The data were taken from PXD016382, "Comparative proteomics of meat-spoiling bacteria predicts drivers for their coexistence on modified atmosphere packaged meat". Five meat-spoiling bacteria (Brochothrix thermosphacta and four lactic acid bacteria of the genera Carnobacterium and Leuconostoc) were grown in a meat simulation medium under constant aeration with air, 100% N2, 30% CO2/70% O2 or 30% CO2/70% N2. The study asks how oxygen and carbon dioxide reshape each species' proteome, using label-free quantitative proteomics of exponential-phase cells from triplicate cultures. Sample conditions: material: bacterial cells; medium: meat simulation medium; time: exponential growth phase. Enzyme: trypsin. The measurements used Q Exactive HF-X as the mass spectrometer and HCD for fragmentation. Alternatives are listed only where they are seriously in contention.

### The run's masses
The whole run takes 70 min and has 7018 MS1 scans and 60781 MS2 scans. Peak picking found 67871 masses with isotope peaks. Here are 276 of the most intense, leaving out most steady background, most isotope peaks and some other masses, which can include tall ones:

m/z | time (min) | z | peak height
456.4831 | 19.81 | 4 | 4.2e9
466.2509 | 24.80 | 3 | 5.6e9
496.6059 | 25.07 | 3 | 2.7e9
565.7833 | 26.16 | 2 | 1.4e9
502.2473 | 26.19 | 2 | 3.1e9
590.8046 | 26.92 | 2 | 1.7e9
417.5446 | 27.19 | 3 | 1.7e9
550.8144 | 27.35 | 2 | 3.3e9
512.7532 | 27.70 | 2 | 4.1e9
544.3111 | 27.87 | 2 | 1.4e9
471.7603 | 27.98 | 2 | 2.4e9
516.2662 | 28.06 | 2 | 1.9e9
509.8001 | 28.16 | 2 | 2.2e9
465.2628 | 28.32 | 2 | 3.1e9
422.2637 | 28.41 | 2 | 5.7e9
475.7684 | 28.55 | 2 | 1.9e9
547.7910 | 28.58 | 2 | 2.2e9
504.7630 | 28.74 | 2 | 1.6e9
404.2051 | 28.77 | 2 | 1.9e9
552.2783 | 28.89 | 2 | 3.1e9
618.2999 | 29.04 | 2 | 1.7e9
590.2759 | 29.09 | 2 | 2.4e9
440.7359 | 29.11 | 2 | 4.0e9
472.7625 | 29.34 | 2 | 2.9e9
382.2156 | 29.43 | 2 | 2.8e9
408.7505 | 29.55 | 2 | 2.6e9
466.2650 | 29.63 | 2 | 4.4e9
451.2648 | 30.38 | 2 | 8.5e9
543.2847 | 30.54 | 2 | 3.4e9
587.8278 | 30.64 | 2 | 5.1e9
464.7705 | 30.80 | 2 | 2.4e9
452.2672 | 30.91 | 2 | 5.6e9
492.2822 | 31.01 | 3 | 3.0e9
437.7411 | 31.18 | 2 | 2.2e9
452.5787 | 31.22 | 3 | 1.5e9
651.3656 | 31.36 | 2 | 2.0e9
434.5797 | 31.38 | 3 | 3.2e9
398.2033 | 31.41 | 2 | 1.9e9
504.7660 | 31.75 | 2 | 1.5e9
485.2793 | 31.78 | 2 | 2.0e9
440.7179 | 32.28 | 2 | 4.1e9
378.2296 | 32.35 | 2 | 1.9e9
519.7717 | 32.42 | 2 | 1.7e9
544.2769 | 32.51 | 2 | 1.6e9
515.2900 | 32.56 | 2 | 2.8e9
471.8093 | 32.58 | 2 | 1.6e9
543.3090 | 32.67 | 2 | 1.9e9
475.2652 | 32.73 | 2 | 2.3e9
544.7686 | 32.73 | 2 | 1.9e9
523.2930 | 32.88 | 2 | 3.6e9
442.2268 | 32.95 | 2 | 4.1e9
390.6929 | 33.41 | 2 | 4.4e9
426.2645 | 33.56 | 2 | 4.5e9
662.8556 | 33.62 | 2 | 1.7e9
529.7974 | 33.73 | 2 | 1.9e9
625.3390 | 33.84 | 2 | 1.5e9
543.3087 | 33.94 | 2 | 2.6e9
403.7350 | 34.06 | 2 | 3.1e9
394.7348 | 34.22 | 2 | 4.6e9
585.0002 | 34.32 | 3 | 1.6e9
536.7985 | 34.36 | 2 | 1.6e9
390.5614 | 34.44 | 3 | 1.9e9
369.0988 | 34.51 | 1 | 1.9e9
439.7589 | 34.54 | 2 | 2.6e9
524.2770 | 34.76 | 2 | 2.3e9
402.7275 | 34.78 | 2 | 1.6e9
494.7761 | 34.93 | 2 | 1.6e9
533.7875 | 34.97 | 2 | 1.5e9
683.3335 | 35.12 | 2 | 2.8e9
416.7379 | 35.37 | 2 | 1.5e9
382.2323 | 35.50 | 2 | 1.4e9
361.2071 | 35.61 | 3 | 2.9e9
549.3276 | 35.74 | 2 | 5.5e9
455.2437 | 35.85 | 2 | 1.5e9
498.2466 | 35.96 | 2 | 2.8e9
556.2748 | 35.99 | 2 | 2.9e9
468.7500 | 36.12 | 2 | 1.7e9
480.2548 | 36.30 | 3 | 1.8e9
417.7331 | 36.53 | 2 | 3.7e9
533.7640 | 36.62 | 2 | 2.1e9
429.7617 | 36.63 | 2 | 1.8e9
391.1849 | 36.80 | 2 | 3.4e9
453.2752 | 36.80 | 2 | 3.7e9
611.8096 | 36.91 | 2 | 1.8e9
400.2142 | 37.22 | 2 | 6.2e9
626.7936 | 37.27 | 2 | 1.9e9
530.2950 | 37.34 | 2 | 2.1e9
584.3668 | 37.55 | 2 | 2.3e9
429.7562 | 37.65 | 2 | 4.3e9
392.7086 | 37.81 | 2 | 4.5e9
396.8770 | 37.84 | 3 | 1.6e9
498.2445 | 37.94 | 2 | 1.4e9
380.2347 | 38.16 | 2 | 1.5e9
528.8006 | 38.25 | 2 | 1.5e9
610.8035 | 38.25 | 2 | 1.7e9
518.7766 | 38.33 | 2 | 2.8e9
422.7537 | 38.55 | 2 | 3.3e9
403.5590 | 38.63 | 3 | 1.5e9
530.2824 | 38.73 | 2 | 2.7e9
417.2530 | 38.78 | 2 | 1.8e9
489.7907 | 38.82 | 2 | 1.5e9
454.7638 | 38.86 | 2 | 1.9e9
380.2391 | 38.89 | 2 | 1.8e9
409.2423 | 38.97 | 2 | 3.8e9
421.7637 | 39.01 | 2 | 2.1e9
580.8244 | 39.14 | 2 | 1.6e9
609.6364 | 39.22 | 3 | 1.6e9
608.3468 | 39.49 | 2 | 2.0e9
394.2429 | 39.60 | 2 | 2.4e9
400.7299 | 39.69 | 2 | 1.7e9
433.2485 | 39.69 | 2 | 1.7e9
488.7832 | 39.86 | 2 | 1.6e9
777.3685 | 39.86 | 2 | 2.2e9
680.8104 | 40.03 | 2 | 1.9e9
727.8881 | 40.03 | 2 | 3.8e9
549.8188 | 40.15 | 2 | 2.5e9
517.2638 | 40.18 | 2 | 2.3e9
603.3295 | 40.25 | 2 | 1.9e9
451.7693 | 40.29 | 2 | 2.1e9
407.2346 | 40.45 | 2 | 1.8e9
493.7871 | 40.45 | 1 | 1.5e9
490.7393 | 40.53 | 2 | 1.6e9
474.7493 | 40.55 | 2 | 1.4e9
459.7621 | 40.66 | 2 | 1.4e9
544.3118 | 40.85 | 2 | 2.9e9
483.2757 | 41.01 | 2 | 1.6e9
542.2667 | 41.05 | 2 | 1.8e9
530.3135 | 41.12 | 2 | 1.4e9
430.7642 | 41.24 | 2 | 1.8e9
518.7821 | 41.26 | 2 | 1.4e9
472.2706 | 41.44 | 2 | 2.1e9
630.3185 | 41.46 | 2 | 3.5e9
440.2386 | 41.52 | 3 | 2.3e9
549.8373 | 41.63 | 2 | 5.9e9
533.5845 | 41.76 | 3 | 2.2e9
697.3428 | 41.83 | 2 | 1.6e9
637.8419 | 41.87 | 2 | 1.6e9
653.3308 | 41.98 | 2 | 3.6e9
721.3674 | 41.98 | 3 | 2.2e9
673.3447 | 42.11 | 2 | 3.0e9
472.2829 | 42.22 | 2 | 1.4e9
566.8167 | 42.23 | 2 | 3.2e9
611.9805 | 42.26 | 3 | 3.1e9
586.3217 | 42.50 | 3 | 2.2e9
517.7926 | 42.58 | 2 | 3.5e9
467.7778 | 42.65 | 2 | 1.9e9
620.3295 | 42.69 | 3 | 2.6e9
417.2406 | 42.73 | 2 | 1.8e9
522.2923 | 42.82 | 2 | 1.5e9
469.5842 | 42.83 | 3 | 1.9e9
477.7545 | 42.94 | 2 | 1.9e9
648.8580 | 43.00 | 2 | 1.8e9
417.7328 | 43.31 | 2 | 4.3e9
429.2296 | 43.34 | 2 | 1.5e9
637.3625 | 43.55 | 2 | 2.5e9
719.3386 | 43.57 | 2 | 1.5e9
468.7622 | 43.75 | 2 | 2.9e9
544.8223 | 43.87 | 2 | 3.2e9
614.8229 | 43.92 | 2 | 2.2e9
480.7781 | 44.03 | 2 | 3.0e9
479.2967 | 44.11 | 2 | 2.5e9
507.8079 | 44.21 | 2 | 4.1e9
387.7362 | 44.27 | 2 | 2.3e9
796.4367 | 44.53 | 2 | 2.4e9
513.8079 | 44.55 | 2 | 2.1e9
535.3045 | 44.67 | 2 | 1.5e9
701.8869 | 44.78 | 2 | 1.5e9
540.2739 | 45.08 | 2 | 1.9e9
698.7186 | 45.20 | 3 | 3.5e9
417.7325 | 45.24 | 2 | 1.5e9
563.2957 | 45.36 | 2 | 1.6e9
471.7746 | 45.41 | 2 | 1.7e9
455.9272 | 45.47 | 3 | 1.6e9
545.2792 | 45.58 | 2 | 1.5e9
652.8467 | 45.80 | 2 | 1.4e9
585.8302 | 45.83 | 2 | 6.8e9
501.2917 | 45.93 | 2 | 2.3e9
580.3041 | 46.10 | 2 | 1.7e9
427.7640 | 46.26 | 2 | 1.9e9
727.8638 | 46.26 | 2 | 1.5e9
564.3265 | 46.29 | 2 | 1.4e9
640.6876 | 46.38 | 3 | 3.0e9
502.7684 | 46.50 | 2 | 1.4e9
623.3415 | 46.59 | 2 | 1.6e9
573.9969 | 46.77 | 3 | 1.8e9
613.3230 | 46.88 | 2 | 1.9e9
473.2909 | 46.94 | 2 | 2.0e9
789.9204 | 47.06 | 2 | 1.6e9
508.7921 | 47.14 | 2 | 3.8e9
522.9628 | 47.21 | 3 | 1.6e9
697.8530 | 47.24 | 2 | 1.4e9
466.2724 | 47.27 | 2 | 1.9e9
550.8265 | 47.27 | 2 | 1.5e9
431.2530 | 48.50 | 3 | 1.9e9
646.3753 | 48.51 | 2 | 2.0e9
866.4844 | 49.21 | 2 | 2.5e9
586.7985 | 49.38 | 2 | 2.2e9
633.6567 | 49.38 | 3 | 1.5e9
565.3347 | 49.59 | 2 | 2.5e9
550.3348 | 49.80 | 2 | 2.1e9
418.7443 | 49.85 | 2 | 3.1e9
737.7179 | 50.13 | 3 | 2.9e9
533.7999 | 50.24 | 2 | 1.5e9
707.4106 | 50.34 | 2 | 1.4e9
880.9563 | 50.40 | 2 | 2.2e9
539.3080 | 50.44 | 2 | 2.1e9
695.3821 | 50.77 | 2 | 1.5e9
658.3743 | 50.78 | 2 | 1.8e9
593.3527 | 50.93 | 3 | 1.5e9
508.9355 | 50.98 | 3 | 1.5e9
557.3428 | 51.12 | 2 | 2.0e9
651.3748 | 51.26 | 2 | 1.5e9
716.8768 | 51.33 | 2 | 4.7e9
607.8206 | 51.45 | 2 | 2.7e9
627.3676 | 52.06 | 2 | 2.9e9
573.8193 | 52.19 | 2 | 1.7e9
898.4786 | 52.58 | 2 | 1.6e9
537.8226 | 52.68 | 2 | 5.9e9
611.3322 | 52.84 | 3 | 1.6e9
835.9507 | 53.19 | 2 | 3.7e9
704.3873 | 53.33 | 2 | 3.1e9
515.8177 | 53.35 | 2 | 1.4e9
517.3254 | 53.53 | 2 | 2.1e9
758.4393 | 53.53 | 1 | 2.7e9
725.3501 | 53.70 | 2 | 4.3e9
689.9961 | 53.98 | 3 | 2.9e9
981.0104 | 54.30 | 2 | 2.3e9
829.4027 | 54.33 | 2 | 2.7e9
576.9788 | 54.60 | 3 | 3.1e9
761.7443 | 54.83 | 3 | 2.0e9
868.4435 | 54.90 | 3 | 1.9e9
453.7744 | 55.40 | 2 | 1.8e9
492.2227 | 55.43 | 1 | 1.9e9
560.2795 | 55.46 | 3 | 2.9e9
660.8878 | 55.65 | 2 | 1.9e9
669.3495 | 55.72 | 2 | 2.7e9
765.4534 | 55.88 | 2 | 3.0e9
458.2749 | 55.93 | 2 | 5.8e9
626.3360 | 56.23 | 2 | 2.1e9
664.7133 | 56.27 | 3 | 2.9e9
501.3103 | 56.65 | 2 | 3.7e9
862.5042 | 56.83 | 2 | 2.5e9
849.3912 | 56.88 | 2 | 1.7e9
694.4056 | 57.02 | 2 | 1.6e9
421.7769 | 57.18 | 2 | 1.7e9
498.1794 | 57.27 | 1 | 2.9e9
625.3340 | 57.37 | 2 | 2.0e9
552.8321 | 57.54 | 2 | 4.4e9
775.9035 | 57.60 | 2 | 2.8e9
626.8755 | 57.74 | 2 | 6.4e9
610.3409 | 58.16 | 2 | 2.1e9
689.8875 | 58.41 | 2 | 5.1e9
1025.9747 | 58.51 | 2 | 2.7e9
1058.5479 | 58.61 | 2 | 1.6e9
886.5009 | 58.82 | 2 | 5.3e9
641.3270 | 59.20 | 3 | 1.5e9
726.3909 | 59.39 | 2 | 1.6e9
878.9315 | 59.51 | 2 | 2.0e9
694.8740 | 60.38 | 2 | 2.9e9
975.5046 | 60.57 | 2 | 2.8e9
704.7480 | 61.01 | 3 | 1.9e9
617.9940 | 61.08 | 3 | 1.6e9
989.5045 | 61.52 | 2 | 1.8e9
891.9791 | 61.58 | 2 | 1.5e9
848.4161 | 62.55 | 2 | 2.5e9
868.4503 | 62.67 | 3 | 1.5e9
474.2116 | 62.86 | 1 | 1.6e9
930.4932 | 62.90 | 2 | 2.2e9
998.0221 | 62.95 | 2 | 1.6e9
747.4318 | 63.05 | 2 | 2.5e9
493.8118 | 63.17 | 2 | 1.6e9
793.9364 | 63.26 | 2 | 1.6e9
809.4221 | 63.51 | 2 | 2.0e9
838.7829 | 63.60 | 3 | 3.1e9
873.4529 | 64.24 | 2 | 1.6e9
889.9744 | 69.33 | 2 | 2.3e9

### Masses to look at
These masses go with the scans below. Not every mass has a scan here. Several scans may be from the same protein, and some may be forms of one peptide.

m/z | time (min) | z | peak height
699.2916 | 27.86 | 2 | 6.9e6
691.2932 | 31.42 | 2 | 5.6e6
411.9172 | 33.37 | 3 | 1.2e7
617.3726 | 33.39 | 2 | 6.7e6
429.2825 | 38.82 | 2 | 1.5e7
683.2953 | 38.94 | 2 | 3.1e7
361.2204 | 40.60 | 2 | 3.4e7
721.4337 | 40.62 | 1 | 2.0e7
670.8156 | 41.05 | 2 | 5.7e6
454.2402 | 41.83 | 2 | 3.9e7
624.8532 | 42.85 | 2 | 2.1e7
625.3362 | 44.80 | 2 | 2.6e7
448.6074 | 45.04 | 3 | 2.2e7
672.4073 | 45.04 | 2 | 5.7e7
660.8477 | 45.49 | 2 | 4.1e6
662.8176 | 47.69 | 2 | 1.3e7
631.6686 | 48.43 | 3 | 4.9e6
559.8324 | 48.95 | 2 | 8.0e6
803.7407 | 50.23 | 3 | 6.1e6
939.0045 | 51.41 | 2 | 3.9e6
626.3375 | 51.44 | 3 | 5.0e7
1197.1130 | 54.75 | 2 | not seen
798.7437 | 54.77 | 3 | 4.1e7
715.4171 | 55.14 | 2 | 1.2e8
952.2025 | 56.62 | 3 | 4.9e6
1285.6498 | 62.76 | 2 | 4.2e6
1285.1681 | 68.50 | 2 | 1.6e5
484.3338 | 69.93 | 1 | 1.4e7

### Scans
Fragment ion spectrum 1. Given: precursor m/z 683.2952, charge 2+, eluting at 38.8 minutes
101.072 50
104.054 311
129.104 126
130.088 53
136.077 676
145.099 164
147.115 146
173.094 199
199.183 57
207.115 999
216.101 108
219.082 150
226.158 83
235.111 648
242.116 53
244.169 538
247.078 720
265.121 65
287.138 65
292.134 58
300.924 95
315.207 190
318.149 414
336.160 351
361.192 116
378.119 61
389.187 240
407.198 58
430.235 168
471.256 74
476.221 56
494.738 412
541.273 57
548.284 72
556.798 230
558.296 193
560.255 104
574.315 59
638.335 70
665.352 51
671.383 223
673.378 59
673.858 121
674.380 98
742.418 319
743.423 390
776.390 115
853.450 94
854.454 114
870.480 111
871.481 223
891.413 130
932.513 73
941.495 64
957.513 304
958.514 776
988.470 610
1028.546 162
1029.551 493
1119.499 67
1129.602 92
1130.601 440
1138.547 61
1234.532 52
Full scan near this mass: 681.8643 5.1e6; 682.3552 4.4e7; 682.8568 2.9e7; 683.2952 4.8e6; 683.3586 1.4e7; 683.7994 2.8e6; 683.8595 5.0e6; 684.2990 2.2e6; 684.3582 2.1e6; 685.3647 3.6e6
Leading candidate: MDMPDSDENLAK
Match probability: 0.99
Source protein: GTPase Obg (obgE, A0ABS7V2V3)
Ions assigned: 104.054 imm. M | 129.104 y1-H2O | 130.088 y1-NH3 | 147.115 y1 | 219.082 a2 | 247.078 b2 | 378.119 b3 | 494.738 y9 2+ | 560.255 y10 2+ | 776.390 y7 | 891.413 y8 | 988.470 y9 | 1119.499 y10 | 1234.532 y11

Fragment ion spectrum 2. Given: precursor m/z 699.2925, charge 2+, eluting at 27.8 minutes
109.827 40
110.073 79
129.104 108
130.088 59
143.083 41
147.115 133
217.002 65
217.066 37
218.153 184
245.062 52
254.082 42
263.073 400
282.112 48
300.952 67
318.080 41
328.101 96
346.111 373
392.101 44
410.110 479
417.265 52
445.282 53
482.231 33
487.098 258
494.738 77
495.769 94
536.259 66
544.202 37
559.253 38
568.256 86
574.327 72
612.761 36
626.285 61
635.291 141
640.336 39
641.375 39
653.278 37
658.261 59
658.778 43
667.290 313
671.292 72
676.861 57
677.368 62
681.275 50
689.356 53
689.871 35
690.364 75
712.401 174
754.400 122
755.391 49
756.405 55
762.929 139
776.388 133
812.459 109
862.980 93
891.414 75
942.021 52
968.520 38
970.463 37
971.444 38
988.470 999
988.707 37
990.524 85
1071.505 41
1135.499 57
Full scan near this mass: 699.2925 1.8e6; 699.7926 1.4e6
Against scan 1, this peptide measures about 31.99 Da heavier. The peaks in common include scan 1's y1, y7, y8, y9 and y9 2+. Moved by the same mass: scan 1's b3 to 410.110.
Leading candidate: M[+15.9949]DM[+15.9949]PDSDENLAK
Match probability: 0.99
Source protein: GTPase Obg (obgE, A0ABS7V2V3)
Ions assigned: 129.104 y1-H2O | 130.088 y1-NH3 | 147.115 y1 | 218.153 y2 | 245.062 b2-H2O | 263.073 b2 | 346.111 b3-CH4SO | 392.101 b3-H2O | 410.110 b3 | 445.282 y4 | 494.738 y9 2+ | 536.259 y10-CH4SO 2+ | 559.253 y10-H2O 2+ | 568.256 y10 2+ | 574.327 y5 | 667.290 precursor-CH4SO 2+ | 689.356 y6 | 776.388 y7 | 891.414 y8 | 970.463 y9-H2O | 971.444 y9-NH3 | 988.470 y9 | 1071.505 y10-CH4SO | 1135.499 y10

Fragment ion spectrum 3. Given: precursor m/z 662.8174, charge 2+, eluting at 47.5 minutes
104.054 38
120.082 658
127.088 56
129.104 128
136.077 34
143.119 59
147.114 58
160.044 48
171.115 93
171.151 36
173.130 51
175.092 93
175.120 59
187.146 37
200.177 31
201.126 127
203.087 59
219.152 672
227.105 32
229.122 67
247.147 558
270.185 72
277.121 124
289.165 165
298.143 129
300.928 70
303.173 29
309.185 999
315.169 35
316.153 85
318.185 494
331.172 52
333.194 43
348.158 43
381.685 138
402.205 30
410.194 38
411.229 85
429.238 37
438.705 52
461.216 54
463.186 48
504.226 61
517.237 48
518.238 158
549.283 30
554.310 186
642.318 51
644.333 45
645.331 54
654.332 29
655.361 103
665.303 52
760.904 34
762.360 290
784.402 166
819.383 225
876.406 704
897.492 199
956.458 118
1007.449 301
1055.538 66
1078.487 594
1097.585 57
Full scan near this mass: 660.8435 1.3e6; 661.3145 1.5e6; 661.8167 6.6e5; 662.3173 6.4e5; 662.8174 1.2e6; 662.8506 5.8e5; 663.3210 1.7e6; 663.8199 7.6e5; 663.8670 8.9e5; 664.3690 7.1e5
Leading candidate: FVAMGGPFGGDGGR
Match probability: 0.99
Source protein: GTPase Obg (obgE, A0ABS7V2V3)
Ions assigned: 104.054 imm. M | 120.082 imm. F | 143.119 int(VA-CO) | 171.115 int(VA) | 175.092 int(AM-CO) | 175.120 y1 | 203.087 int(AM) | 219.152 a2 | 247.147 b2 | 289.165 y3 | 318.185 b3 | 381.685 y8 2+ | 410.194 y9 2+ | 438.705 y10 2+ | 461.216 y5 | 504.226 y11 2+ | 518.238 y6 | 642.318 b7-H2O | 665.303 y7 | 762.360 y8 | 819.383 y9 | 876.406 y10 | 1007.449 y11 | 1078.487 y12

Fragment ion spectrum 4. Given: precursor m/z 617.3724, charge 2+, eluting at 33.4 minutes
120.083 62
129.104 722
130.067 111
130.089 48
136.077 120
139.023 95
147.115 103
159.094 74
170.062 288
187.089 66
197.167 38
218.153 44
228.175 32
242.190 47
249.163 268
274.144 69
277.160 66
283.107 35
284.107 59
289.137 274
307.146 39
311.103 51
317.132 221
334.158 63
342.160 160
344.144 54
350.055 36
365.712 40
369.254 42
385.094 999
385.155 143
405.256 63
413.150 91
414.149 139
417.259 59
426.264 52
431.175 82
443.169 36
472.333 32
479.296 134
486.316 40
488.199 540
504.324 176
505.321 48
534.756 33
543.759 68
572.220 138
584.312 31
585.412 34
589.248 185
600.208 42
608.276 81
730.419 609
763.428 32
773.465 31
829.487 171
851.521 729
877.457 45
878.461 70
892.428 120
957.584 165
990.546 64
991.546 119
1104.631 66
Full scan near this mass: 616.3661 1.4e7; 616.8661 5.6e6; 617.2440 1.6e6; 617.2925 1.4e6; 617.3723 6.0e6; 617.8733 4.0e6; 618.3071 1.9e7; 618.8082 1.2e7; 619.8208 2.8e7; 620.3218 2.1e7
Leading candidate: YIKVPQGTTVK
Match probability: 0.90
Source protein: GTPase Obg (obgE, A0ABS7V2V3)
Ions assigned: 129.104 y1-H2O | 130.089 y1-NH3 | 136.077 imm. Y | 147.115 y1 | 228.175 y2-H2O | 249.163 a2 | 277.160 b2 | 365.712 y7 2+ | 405.256 b3 | 479.296 y9 2+ | 486.316 b4-H2O | 504.324 b4 | 584.312 int(PQGTTV) | 730.419 y7 | 829.487 y8 | 957.584 y9

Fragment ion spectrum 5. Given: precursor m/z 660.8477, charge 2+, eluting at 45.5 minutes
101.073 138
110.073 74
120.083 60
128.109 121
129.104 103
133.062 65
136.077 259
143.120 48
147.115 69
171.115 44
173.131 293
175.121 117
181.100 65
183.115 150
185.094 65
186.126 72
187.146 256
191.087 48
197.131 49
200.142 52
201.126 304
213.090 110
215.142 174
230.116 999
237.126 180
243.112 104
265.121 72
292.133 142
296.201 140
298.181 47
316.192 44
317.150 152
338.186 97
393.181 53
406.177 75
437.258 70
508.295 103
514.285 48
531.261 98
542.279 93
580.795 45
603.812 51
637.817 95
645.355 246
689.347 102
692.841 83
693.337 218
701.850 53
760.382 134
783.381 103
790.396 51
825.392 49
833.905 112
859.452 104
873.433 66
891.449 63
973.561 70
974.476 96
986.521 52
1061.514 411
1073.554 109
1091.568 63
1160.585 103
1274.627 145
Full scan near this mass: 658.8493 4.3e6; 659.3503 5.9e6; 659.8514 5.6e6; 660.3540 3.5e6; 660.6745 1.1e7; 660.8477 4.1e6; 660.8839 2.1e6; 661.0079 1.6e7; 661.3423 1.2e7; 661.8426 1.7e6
Leading candidate: VAAYHFTTLSPN
Match probability: 0.90
Source protein: GTPase Obg (obgE, A0ABS7V2V3)
Ions assigned: 110.073 imm. H | 120.083 imm. F | 133.062 y1 | 136.077 imm. Y | 143.120 a2 | 171.115 b2 | 213.090 y2-NH3 | 230.116 y2 | 298.181 int(LSP) | 316.192 int(TTL) | 317.150 y3 | 514.285 a5 | 531.261 y9-H2O 2+ | 542.279 b5 | 689.347 b6 | 790.396 b7 | 873.433 b8-H2O | 891.449 b8 | 986.521 b9-H2O | 1061.514 y9-H2O | 1073.554 b10-H2O | 1091.568 b10

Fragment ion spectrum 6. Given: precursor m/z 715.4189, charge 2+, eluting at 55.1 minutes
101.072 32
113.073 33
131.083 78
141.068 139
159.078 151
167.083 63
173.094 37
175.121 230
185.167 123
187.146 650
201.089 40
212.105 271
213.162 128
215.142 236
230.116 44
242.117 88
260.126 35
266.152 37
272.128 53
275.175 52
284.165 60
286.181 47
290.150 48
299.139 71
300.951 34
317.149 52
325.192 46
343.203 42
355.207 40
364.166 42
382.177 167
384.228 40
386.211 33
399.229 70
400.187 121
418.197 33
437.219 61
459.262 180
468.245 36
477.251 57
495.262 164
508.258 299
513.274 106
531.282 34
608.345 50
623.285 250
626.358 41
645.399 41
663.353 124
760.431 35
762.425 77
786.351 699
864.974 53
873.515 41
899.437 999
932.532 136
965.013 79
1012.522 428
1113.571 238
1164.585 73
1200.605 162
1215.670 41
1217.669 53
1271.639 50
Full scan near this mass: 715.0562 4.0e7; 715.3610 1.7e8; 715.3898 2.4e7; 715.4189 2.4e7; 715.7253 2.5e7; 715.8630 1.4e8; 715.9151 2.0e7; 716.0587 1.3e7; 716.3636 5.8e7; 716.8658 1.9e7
Leading candidate: VLADVGLVGFPSAGK
Match probability: 0.90
Source protein: GTPase Obg (obgE, A0ABS7V2V3)
Ions assigned: 185.167 a2 | 213.162 b2 | 275.175 y3 | 399.229 b4 | 459.262 y5 | 663.353 y7 | 762.425 y8 | 932.532 y10 | 1217.669 y13
Probable second peptide in the scan: GTASTILYDAFDR [z=2] - 159.078 b2 | 175.121 y1 | 230.116 b3 | 290.150 y2 | 317.149 b4 | 418.197 b5 | 437.219 y3 | 508.258 y4 | 531.282 b6 | 623.285 y5 | 786.351 y6 | 899.437 y7 | 1012.522 y8 | 1113.571 y9 | 1200.605 y10 | 1271.639 y11

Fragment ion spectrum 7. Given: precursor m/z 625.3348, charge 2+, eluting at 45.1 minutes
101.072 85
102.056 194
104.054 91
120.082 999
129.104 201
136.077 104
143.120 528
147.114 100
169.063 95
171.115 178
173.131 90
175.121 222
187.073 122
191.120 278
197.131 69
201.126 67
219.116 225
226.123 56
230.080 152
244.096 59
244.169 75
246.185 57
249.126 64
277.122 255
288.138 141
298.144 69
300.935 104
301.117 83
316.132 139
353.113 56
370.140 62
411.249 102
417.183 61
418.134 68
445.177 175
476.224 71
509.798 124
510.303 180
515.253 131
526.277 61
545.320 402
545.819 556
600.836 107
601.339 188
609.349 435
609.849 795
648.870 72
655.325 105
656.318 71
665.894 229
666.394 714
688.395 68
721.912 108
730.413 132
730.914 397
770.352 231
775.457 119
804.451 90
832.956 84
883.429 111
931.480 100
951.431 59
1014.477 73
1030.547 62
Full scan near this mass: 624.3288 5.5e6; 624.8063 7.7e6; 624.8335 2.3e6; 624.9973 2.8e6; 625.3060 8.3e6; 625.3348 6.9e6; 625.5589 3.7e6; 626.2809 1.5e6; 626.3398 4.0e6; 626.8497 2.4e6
Leading candidate: AFVDQAEIEVK at M+1
Match probability: 0.60
Lower-ranked matches: anything else [0.40]
Source protein: GTPase Obg (obgE, A0ABS7V2V3), if the peptide is right
Ions assigned: 101.072 imm. Q | 102.056 imm. E | 120.082 imm. F | 129.104 y1-H2O | 147.114 y1 | 191.120 a2 | 219.116 b2 | 246.185 y2 | 688.395 y6 | 931.480 y8 | 1030.547 y9

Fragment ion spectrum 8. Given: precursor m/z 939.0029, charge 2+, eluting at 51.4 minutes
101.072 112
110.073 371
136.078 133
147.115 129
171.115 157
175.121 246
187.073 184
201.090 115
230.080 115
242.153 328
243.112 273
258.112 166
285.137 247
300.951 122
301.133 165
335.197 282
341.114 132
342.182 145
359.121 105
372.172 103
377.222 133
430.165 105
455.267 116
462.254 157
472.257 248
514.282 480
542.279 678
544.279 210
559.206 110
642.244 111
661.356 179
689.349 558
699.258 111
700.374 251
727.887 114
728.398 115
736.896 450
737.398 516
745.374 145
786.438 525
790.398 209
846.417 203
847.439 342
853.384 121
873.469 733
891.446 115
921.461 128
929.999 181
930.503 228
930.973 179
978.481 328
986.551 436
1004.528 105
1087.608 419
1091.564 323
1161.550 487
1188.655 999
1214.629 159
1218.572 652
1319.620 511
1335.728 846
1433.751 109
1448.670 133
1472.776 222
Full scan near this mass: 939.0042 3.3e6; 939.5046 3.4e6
Relative to scan 5, this peptide measures about 556.31 Da heavier. Recurring here: scan 5's b2, b5, b6, b7, b8 and b10. Moved by the same mass: that scan's y2 to 786.438 (y7 here), y3 to 873.469 (y8 here).
Leading candidate: VAAYHFTTLSPNIGMVR
Match probability: 0.99
Source protein: GTPase Obg (obgE, A0ABS7V2V3)
Ions assigned: 110.073 imm. H | 136.078 imm. Y | 171.115 b2 | 175.121 y1 | 242.153 b3 | 285.137 int(HF) | 301.133 int(YH) | 372.172 int(AYH) | 462.254 y4 | 514.282 a5 | 542.279 b5 | 661.356 a6 | 689.349 b6 | 727.887 b14-H2O 2+ | 736.896 y13 2+ | 737.398 y13 2+ isotope | 786.438 y7 | 790.398 b7 | 873.469 y8 | 891.446 b8 | 929.999 precursor-H2O 2+ | 930.503 precursor-H2O 2+ isotope | 986.551 y9 | 1004.528 b9 | 1087.608 y10 | 1091.564 b10 | 1188.655 y11 | 1335.728 y12 | 1472.776 b14

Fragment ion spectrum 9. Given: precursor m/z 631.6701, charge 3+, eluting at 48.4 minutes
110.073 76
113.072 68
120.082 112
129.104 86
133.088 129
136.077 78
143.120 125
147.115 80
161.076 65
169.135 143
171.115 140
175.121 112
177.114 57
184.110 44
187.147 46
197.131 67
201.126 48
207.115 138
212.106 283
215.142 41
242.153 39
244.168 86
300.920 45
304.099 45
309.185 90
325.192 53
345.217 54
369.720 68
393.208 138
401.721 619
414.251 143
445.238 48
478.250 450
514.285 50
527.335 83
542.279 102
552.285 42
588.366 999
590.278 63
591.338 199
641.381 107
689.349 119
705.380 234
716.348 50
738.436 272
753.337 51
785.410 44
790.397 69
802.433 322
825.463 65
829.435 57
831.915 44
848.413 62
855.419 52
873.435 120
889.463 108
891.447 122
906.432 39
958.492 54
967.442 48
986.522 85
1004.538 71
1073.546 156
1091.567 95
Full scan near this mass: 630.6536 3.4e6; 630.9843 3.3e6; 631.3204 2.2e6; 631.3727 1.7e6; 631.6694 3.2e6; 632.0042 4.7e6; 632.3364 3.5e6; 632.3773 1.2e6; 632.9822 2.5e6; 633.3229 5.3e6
Relative to scan 8, the neutral mass is about 16.00 Da heavier. Shared peaks include that scan's b3, b5, b6, b7, b8, b9, b10 and y1. Shifted by that mass: that scan's y4 to 478.250, y7 to 802.433, y8 to 889.463.
Leading candidate: VAAYHFTTLSPNIGM[+15.9949]VR
Match probability: 0.99
Source protein: GTPase Obg (obgE, A0ABS7V2V3)
Ions assigned: 110.073 imm. H | 120.082 imm. F | 136.077 imm. Y | 143.120 a2 | 171.115 b2 | 175.121 y1 | 184.110 int(PN-CO) | 187.147 int(TL-CO) | 197.131 int(TL-H2O) | 201.126 int(LS) | 212.106 int(PN) | 215.142 int(TL) | 242.153 b3 | 325.192 int(PNI) | 369.720 y7-CH4SO 2+ | 393.208 y7-NH3 2+ | 401.721 y7 2+ | 414.251 y4-CH4SO | 445.238 y8 2+ | 478.250 y4 | 514.285 a5 | 527.335 y5-CH4SO | 542.279 b5 | 591.338 y5 | 641.381 y6-CH4SO | 689.349 b6 | 705.380 y6 | 738.436 y7-CH4SO | 785.410 y7-NH3 | 790.397 b7 | 802.433 y7 | 825.463 y8-CH4SO | 873.435 b8-H2O | 889.463 y8 | 891.447 b8 | 986.522 b9-H2O | 1004.538 b9 | 1073.546 b10-H2O | 1091.567 b10

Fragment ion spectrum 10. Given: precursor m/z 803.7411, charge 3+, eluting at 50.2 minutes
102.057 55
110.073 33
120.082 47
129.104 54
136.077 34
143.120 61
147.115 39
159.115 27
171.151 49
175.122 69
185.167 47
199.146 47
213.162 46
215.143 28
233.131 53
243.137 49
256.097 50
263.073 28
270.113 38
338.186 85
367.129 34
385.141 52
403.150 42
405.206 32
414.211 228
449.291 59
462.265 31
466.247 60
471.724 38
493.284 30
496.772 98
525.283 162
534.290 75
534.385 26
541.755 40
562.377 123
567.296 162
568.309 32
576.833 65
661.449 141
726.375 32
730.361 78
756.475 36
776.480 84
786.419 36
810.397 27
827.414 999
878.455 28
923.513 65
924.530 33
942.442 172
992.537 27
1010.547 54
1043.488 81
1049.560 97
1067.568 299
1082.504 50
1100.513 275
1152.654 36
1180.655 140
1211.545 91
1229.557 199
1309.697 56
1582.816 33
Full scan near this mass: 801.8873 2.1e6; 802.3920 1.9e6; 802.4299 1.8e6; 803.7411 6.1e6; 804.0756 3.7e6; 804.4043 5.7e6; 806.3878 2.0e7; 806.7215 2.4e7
Leading candidate: VVLHLVDM[+15.9949]SGIEGTDPYTQYR
Match probability: 0.99
Source protein: GTPase Obg (obgE, A0ABS7V2V3)
Ions assigned: 102.057 imm. E | 110.073 imm. H | 136.077 imm. Y | 171.151 a2 | 175.122 y1 | 185.167 int(VL-CO) | 199.146 b2 | 213.162 int(VL) | 215.143 int(IE-CO) | 243.137 int(IE) | 263.073 int(DM[+15.9949]) | 338.186 y2 | 403.150 int(EGTD) | 405.206 y6-H2O 2+ | 414.211 y6 2+ | 449.291 b4 | 462.265 b8 2+ | 466.247 y3 | 471.724 y7 2+ | 496.772 b9-H2O 2+ | 525.283 b10-H2O 2+ | 534.290 b10 2+ | 534.385 a5 | 541.755 y9-H2O 2+ | 562.377 b5 | 567.296 y4 | 661.449 b6 | 730.361 y5 | 776.480 b7 | 827.414 y6 | 923.513 b8 | 942.442 y7 | 992.537 b9-H2O | 1010.547 b9 | 1043.488 y8 | 1049.560 b10-H2O | 1067.568 b10 | 1082.504 y9-H2O | 1100.513 y9 | 1152.654 a11 | 1180.655 b11 | 1211.545 y10-H2O | 1229.557 y10 | 1309.697 b12

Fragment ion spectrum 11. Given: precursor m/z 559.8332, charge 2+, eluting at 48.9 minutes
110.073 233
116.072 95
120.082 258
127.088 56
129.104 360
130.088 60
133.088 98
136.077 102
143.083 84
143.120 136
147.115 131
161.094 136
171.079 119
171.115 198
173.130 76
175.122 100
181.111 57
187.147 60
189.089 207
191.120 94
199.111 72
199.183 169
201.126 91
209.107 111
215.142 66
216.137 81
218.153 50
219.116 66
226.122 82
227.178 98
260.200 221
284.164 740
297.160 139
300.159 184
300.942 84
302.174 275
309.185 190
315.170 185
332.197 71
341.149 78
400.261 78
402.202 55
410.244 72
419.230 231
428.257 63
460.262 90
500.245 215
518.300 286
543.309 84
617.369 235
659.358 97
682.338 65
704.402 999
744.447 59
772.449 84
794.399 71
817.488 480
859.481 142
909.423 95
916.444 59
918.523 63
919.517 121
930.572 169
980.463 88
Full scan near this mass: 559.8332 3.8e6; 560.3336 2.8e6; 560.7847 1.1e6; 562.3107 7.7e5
Leading candidate: STLLSVVSNAK
Match probability: 0.99
Source protein: GTPase Obg (obgE, A0ABS7V2V3)
Ions assigned: 129.104 y1-H2O | 130.088 y1-NH3 | 147.115 y1 | 161.094 a2 | 171.079 b2-H2O | 187.147 int(TL-CO) | 189.089 b2 | 199.183 int(LL-CO) | 201.126 y2-NH3 | 215.142 int(TL) | 218.153 y2 | 227.178 int(LL) | 284.164 b3-H2O | 302.174 b3 | 309.185 y6 2+ | 315.170 y3-NH3 | 332.197 y3 | 402.202 y4-NH3 | 419.230 y4 | 518.300 y5 | 617.369 y6 | 704.402 y7 | 817.488 y8 | 930.572 y9

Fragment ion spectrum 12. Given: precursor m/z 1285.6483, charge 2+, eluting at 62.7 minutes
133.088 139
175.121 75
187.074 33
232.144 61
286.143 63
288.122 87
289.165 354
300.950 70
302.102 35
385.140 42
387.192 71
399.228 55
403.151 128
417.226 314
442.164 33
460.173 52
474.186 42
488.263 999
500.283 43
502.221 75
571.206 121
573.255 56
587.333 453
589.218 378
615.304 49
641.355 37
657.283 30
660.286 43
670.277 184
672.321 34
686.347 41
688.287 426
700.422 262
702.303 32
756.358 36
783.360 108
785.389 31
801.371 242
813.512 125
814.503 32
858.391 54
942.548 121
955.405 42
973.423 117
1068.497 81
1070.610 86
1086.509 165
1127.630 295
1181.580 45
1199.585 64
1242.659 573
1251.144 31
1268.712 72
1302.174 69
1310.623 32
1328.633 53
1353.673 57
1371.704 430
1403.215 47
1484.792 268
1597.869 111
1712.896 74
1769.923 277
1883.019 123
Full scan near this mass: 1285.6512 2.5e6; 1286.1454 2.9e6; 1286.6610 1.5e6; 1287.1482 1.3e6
Leading candidate: DADTGEVLGDLLEN[+0.9840]GQELLVAQGGR
Match probability: 0.99
Source protein: GTPase Obg (obgE, A0ABS7V2V3)
Ions assigned: 175.121 y1 | 187.074 b2 | 232.144 y2 | 286.143 int(GEV) | 288.122 int(ADT) | 289.165 y3 | 302.102 b3 | 385.140 b4-H2O | 387.192 int(TGEV) | 399.228 int(GEVL) | 403.151 b4 | 417.226 y4 | 442.164 b5-H2O | 460.173 b5 | 488.263 y5 | 571.206 b6-H2O | 587.333 y6 | 589.218 b6 | 670.277 b7-H2O | 688.287 b7 | 700.422 y7 | 783.360 b8-H2O | 801.371 b8 | 858.391 b9 | 942.548 y9 | 955.405 b10-H2O | 973.423 b10 | 1068.497 b11-H2O | 1070.610 y10 | 1086.509 b11 | 1127.630 y11 | 1181.580 b12-H2O | 1199.585 b12 | 1242.659 y12 | 1310.623 b13-H2O | 1328.633 b13 | 1371.704 y13 | 1484.792 y14 | 1597.869 y15 | 1712.896 y16 | 1769.923 y17 | 1883.019 y18

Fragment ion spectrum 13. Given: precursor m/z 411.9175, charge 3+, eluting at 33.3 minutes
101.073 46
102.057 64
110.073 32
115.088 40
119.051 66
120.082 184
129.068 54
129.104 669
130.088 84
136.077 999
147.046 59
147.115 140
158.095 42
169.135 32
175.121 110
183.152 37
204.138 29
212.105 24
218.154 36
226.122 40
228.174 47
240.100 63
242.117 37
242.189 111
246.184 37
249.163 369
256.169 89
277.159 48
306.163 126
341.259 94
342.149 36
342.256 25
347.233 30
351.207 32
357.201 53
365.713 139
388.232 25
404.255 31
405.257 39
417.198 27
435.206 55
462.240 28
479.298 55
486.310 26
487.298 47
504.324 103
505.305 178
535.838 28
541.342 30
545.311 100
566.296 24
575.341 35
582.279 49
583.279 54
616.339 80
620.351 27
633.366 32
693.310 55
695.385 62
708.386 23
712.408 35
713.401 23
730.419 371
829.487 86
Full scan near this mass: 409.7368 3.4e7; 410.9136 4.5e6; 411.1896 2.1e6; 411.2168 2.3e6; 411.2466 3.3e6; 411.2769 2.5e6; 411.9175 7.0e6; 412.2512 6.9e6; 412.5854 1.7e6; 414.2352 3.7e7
Same neutral mass as scan 4, in a different charge state and at about the same time. Recurring here: scan 4's b2, b3, b4, y1, y7, y7 2+, y8 and y9 2+.
Leading candidate: YIKVPQGTTVK
Match probability: 0.99
Source protein: GTPase Obg (obgE, A0ABS7V2V3)
Ions assigned: 101.073 imm. Q | 129.104 y1-H2O | 130.088 y1-NH3 | 136.077 imm. Y | 147.115 y1 | 226.122 int(PQ) | 228.174 y2-H2O | 242.189 int(IK) | 246.184 y2 | 249.163 a2 | 277.159 b2 | 341.259 int(IKV) | 347.233 y3 | 357.201 y7-NH3 2+ | 365.713 y7 2+ | 388.232 b3-NH3 | 405.257 b3 | 479.298 y9 2+ | 486.310 b4-H2O | 487.298 b4-NH3 | 504.324 b4 | 505.305 y5 | 535.838 y10 2+ | 616.339 y6-NH3 | 633.366 y6 | 712.408 b6-NH3 | 730.419 y7 | 829.487 y8

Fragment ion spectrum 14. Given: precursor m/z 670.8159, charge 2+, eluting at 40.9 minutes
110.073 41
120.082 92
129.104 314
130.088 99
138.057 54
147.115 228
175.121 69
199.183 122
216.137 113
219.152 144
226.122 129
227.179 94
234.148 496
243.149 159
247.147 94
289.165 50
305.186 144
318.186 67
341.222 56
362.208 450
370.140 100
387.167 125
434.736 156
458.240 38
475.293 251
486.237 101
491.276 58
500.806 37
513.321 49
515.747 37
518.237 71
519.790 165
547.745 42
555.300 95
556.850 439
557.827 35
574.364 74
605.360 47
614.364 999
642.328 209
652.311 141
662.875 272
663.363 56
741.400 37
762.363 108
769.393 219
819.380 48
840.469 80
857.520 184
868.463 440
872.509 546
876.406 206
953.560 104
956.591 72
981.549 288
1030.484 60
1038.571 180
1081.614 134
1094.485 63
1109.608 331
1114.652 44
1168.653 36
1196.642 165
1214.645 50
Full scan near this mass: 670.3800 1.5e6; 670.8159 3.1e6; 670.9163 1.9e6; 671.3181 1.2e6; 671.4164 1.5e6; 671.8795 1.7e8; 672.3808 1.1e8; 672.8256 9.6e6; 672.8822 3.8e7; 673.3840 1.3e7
Against scan 3, this peptide measures about 16.00 Da heavier. Shared peaks include that scan's b2, b3, y1, y3, y6, y8, y9 and y10. Moved by the same mass: scan 3's y12 to 1094.485.
Leading candidate: FVAM[+15.9949]GGPFGGDGGR
Match probability: 0.90
Source protein: GTPase Obg (obgE, A0ABS7V2V3)
Ions assigned: 120.082 imm. F | 175.121 y1 | 219.152 a2 | 247.147 b2 | 289.165 y3 | 318.186 b3 | 387.167 y4-NH3 | 515.747 y12-CH4SO 2+ | 518.237 y6 | 547.745 y12 2+ | 762.363 y8 | 819.380 y9 | 876.406 y10 | 1030.484 y12-CH4SO | 1094.485 y12
Probable second peptide in the scan: LLNKPYVGAPLR [z=2] - 227.179 b2 | 341.222 b3 | 513.321 y5 | 872.509 y8 | 1114.652 y10

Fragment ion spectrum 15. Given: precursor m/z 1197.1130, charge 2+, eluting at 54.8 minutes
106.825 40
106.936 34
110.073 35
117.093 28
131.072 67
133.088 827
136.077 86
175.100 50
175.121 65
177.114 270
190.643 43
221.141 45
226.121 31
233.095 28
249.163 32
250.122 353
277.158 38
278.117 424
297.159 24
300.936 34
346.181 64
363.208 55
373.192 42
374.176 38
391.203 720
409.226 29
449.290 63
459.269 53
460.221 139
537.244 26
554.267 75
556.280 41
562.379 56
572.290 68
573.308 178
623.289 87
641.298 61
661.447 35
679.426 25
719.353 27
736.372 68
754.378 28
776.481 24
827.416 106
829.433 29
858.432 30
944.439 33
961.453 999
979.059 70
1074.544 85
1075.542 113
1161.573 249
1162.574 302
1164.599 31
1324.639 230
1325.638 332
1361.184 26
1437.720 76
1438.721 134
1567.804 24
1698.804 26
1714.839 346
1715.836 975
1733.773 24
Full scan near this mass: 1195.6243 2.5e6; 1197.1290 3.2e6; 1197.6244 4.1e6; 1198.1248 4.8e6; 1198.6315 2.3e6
Compared with scan 10, this peptide measures about 15.99 Da lighter. The peaks in common include that scan's b4, b5, b6, b7, y1 and y6.
Leading candidate: VVLHLVDMSGIEGTDPYTQYR
Match probability: 0.90
Source protein: GTPase Obg (obgE, A0ABS7V2V3)
Ions assigned: 110.073 imm. H | 136.077 imm. Y | 175.121 y1 | 449.290 b4 | 562.379 b5 | 661.447 b6 | 776.481 b7 | 827.416 y6 | 1324.639 y11-H2O | 1325.638 y11-H2O isotope

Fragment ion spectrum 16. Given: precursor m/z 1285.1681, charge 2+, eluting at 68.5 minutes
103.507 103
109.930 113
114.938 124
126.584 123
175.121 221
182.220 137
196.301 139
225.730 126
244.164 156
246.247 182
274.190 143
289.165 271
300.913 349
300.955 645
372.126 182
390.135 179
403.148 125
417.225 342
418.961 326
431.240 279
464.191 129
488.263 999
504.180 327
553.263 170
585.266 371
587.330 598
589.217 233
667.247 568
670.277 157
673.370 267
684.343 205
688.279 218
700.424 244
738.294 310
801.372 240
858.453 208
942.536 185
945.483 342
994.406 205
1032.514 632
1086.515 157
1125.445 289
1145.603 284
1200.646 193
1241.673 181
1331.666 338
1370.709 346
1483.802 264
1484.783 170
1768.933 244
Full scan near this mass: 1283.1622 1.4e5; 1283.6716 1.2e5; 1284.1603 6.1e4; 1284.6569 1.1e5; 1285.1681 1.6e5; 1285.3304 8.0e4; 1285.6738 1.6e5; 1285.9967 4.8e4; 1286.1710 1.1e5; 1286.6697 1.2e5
Compared with scan 12, this peptide measures about 0.96 Da lighter. Shared peaks include that scan's b11, y1, y3, y4, y5, y6, y7 and y9. Shifted by that mass: scan 12's y12 to 1241.673, y14 to 1483.802, y17 to 1768.933.
Leading candidate: DADTGEVLGDLLENGQELLVAQGGR
Match probability: 0.90
Source protein: GTPase Obg (obgE, A0ABS7V2V3)
Ions assigned: 175.121 y1 | 289.165 y3 | 403.148 b4 | 417.225 y4 | 488.263 y5 | 587.330 y6 | 589.217 b6 | 670.277 b7-H2O | 688.279 b7 | 700.424 y7 | 801.372 b8 | 942.536 y9 | 1086.515 b11 | 1241.673 y12 | 1370.709 y13 | 1483.802 y14 | 1768.933 y17

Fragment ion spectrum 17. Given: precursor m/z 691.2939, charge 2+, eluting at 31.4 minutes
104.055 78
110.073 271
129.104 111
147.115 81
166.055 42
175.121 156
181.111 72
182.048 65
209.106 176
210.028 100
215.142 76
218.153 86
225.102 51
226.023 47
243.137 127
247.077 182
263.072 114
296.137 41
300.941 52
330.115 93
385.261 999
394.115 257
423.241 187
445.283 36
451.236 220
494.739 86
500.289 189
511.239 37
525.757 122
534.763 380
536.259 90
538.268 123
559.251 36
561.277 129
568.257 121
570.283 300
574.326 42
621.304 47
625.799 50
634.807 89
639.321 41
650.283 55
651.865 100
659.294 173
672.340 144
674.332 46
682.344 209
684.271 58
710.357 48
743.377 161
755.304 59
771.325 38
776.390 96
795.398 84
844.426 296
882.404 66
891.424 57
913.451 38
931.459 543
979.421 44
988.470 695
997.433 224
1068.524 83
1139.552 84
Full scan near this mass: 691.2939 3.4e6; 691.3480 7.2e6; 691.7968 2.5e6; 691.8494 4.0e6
Against scan 2, this peptide measures about 16.00 Da lighter. Shared peaks include scan 2's y2, y4, y5, y7, y8, y9, y9 2+ and y10 2+. Shifted by that mass: scan 2's b2 to 247.077, b3 to 394.115.
Leading candidate: MDM[+15.9949]PDSDENLAK
Match probability: 0.95
Source protein: GTPase Obg (obgE, A0ABS7V2V3)
Ions assigned: 104.055 imm. M | 129.104 y1-H2O | 147.115 y1 | 218.153 y2 | 247.077 b2 | 330.115 b3-CH4SO | 394.115 b3 | 445.283 y4 | 494.739 y9 2+ | 536.259 y10-CH4SO 2+ | 559.251 y10-H2O 2+ | 568.257 y10 2+ | 574.326 y5 | 659.294 precursor-CH4SO 2+ | 776.390 y7 | 891.424 y8 | 988.470 y9
Probable second peptide in the scan: LEAHSTAGDDPLR [z=2] - 175.121 y1 | 243.137 b2 | 385.261 y3 | 451.236 b4 | 500.289 y4 | 538.268 b5 | 639.321 b6 | 672.340 y6 | 710.357 b7 | 743.377 y7 | 844.426 y8 | 882.404 b9 | 931.459 y9 | 997.433 b10 | 1068.524 y10 | 1139.552 y11

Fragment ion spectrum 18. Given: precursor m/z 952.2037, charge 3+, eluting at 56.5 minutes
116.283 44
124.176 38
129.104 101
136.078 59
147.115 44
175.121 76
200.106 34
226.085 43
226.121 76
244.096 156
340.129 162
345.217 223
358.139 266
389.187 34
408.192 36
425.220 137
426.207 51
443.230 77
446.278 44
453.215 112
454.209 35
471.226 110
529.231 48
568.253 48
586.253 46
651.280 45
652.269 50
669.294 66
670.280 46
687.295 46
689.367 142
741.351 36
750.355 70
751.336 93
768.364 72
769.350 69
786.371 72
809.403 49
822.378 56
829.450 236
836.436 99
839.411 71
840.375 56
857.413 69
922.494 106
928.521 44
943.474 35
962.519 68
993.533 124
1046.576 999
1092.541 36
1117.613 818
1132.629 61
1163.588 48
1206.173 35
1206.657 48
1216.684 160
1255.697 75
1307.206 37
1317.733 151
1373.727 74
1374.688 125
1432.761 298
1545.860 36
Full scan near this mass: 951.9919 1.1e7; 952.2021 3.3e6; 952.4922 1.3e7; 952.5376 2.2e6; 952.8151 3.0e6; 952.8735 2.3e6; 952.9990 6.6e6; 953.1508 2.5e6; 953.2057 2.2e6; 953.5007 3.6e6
Leading candidate: KILDELQQYDETILDRPQIVVPTK
Match probability: 0.60
Lower-ranked matches: anything else [0.40]
Source protein: GTPase Obg (obgE, A0ABS7V2V3), if the peptide is right
Ions assigned: 129.104 y1-H2O | 136.078 imm. Y | 147.115 y1 | 345.217 y3 | 1255.697 b21 2+ | 1307.206 y22 2+

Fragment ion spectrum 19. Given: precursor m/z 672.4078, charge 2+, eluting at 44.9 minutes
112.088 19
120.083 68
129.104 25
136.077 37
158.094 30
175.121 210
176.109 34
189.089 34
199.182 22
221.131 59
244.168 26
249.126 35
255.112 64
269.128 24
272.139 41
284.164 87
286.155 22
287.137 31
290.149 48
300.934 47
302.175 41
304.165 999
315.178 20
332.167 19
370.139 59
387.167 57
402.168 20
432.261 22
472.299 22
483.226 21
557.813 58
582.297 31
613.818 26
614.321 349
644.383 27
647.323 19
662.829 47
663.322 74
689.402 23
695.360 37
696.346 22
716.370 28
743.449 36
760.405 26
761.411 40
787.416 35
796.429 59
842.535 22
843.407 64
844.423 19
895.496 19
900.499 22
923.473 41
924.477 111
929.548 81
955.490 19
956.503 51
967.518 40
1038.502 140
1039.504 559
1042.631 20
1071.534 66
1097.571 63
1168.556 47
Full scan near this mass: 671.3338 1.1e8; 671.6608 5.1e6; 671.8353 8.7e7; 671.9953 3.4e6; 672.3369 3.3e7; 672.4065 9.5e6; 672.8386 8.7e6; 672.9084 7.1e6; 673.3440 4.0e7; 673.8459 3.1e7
Relative to scan 11, the neutral mass is about 225.15 Da heavier. The peaks in common include that scan's b2 and b3. Moved by the same mass: scan 11's y4 to 644.383 (y6 here), y5 to 743.449 (y7 here), y7 to 929.548 (y9 here), y8 to 1042.631 (y10 here).
Leading candidate: STLLSVVSNAKPK
Match probability: 0.90
Source protein: GTPase Obg (obgE, A0ABS7V2V3)
Ions assigned: 129.104 y1-H2O | 189.089 b2 | 244.168 y2 | 284.164 b3-H2O | 302.175 b3 | 644.383 y6 | 743.449 y7 | 929.548 y9 | 1042.631 y10
Probable second peptide in the scan: DRDIFLYDER [z=2] - 175.121 y1 | 272.139 b2 | 304.165 y2 | 387.167 b3 | 647.323 b5 | 760.405 b6 | 923.473 b7 | 1038.502 b8

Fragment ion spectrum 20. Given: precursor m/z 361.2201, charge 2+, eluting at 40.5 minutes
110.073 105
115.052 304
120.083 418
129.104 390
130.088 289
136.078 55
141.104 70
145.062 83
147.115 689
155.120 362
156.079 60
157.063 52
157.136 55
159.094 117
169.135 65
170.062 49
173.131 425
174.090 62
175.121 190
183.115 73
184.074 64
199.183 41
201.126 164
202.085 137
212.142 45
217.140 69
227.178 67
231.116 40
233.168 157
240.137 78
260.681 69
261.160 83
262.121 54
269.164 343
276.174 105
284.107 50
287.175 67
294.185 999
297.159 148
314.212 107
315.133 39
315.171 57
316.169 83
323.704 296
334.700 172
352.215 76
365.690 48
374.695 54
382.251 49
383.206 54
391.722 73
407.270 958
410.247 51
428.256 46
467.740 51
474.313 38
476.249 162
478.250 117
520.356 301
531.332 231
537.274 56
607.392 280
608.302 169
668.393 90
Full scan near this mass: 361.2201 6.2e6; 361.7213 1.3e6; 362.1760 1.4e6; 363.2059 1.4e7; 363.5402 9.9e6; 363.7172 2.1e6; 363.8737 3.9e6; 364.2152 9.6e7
Leading candidate: GGSIIFK
Match probability: 0.99
Source protein: GTPase Obg (obgE, A0ABS7V2V3)
Ions assigned: 115.052 b2 | 120.083 imm. F | 129.104 y1-H2O | 130.088 y1-NH3 | 145.062 int(GS) | 147.115 y1 | 173.131 int(SI-CO) | 174.090 a3 | 183.115 int(SI-H2O) | 184.074 b3-H2O | 199.183 int(II-CO) | 201.126 int(SI) | 202.085 b3 | 227.178 int(II) | 260.681 y4 2+ | 276.174 y2-H2O | 287.175 a4 | 294.185 y2 | 297.159 b4-H2O | 314.212 int(SII) | 315.171 b4 | 323.704 y6-H2O 2+ | 352.215 precursor-H2O 2+ | 407.270 y3 | 410.247 b5-H2O | 428.256 b5 | 520.356 y4 | 607.392 y5

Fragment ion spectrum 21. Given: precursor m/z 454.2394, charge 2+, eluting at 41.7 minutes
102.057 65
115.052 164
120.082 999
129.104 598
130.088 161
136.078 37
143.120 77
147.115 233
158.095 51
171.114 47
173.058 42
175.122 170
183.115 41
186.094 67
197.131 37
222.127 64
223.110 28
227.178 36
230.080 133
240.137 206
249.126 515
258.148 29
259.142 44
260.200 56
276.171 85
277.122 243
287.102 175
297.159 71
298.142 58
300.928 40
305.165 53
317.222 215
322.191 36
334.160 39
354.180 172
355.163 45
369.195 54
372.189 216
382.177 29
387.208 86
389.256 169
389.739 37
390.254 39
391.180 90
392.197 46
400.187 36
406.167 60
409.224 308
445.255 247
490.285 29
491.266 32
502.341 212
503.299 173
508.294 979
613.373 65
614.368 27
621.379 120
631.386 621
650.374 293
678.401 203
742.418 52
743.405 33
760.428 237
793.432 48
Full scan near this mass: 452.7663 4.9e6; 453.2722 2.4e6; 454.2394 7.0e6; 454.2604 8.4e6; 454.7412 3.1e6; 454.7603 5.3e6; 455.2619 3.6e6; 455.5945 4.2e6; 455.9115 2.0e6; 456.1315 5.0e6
Leading candidate: GGDGIVSFR
Match probability: 0.99
Source protein: GTPase Obg (obgE, A0ABS7V2V3)
Ions assigned: 115.052 b2 | 120.082 imm. F | 158.095 y1-NH3 | 175.122 y1 | 230.080 b3 | 287.102 b4 | 305.165 y2-NH3 | 322.191 y2 | 372.189 a5 | 382.177 b5-H2O | 392.197 y3-NH3 | 400.187 b5 | 409.224 y3 | 490.285 y4-H2O | 491.266 y4-NH3 | 508.294 y4 | 621.379 y5 | 678.401 y6 | 793.432 y7

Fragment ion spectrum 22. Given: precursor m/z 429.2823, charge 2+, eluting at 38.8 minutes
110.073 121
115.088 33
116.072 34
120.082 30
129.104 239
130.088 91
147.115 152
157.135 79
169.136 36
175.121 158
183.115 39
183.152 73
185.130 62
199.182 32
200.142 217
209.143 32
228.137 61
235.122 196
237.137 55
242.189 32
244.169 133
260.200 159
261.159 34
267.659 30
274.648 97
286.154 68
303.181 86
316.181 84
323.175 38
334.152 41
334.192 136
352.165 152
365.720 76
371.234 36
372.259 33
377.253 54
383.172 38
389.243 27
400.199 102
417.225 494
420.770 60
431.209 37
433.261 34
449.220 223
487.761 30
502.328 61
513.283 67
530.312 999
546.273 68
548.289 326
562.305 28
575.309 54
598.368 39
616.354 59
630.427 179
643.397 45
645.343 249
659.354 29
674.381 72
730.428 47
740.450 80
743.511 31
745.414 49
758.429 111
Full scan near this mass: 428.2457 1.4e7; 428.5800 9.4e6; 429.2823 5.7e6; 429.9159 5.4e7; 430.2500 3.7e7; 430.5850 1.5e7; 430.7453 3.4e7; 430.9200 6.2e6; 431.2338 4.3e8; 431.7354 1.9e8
Leading candidate: NLKLELK
Match probability: 0.99
Source protein: GTPase Obg (obgE, A0ABS7V2V3)
Ions assigned: 129.104 y1-H2O | 130.088 y1-NH3 | 147.115 y1 | 200.142 a2 | 228.137 b2 | 242.189 y2-H2O | 260.200 y2 | 371.234 y3-H2O | 372.259 y6 2+ | 389.243 y3 | 420.770 precursor-NH3 2+ | 502.328 y4 | 598.368 b5 | 630.427 y5 | 743.511 y6

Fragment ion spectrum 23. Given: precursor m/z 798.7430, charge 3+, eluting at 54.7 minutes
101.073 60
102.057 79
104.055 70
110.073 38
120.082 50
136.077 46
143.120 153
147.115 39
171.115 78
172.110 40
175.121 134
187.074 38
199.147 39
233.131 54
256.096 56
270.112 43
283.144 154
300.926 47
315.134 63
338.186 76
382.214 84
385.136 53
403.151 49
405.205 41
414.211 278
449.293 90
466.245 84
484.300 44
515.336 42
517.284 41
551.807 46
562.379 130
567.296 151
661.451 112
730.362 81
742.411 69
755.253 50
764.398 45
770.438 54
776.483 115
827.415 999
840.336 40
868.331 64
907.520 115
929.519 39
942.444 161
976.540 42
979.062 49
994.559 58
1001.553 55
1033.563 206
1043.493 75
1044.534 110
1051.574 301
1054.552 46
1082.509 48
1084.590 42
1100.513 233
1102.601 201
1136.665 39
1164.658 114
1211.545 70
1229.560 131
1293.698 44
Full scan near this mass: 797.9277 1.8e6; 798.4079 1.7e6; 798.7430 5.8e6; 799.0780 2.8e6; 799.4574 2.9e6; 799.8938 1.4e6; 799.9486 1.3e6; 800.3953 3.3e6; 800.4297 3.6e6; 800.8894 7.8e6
Leading candidate: VVLHLVDMSGIEGTDPYTQYR at M+1
Match probability: 0.99
Source protein: GTPase Obg (obgE, A0ABS7V2V3)
Ions assigned: 101.073 imm. Q | 102.057 imm. E | 104.055 imm. M | 110.073 imm. H | 136.077 imm. Y | 143.120 int(GI-CO) | 171.115 int(GI) | 175.121 y1 | 187.074 int(EG) | 199.147 b2 | 338.186 y2 | 403.151 int(EGTD) | 405.205 y6-H2O 2+ | 414.211 y6 2+ | 449.293 b4 | 466.245 y3 | 517.284 b10-H2O 2+ | 562.379 b5 | 567.296 y4 | 661.451 b6 | 730.362 y5 | 776.483 b7 | 827.415 y6 | 907.520 b8 | 942.444 y7 | 976.540 b9-H2O | 994.559 b9 | 1033.563 b10-H2O | 1043.493 y8 | 1051.574 b10 | 1082.509 y9-H2O | 1100.513 y9 | 1136.665 a11 | 1164.658 b11 | 1211.545 y10-H2O | 1229.560 y10 | 1293.698 b12

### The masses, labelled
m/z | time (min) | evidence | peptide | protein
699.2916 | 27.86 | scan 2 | M[+15.9949]DM[+15.9949]PDSDENLAK | obgE
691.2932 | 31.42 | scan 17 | MDM[+15.9949]PDSDENLAK | obgE
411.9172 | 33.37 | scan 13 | YIKVPQGTTVK | obgE
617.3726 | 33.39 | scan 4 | YIKVPQGTTVK | obgE
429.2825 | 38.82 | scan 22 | NLKLELK | obgE
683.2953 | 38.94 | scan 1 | MDMPDSDENLAK | obgE
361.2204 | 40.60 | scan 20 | GGSIIFK | obgE
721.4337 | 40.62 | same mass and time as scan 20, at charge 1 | GGSIIFK | obgE
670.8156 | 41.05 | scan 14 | FVAM[+15.9949]GGPFGGDGGR | obgE
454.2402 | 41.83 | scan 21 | GGDGIVSFR | obgE
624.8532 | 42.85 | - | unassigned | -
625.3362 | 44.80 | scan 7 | AFVDQAEIEVK at M+1 (uncertain) | obgE, if the peptide is right
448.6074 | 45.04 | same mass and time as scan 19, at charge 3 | STLLSVVSNAKPK | obgE
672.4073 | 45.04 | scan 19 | STLLSVVSNAKPK | obgE
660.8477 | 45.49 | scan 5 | VAAYHFTTLSPN | obgE
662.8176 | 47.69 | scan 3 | FVAMGGPFGGDGGR | obgE
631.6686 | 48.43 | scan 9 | VAAYHFTTLSPNIGM[+15.9949]VR | obgE
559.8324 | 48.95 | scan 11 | STLLSVVSNAK | obgE
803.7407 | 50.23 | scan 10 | VVLHLVDM[+15.9949]SGIEGTDPYTQYR | obgE
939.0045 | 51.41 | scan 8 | VAAYHFTTLSPNIGMVR | obgE
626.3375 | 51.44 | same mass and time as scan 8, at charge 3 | VAAYHFTTLSPNIGMVR | obgE
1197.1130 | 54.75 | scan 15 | VVLHLVDMSGIEGTDPYTQYR | obgE
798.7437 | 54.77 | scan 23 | VVLHLVDMSGIEGTDPYTQYR at M+1 | obgE
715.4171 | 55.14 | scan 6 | VLADVGLVGFPSAGK | obgE
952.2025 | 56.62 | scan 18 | KILDELQQYDETILDRPQIVVPTK (uncertain) | obgE, if the peptide is right
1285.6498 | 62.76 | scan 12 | DADTGEVLGDLLEN[+0.9840]GQELLVAQGGR | obgE
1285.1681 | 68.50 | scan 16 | DADTGEVLGDLLENGQELLVAQGGR | obgE
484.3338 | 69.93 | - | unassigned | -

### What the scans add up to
- Scans 1, 2, 3, 4, 5, 6, 8, 9, 10, 11, 12, 13, 14, 15, 16, 17, 19, 20, 21, 22 and 23: 13 peptides of GTPase Obg (obgE, A0ABS7V2V3). These scans cover residues 16-24, 28-48, 87-122, 151-202, 240-260 and 285-296 of its 439 residues. Scans 7 and 18 may belong here too.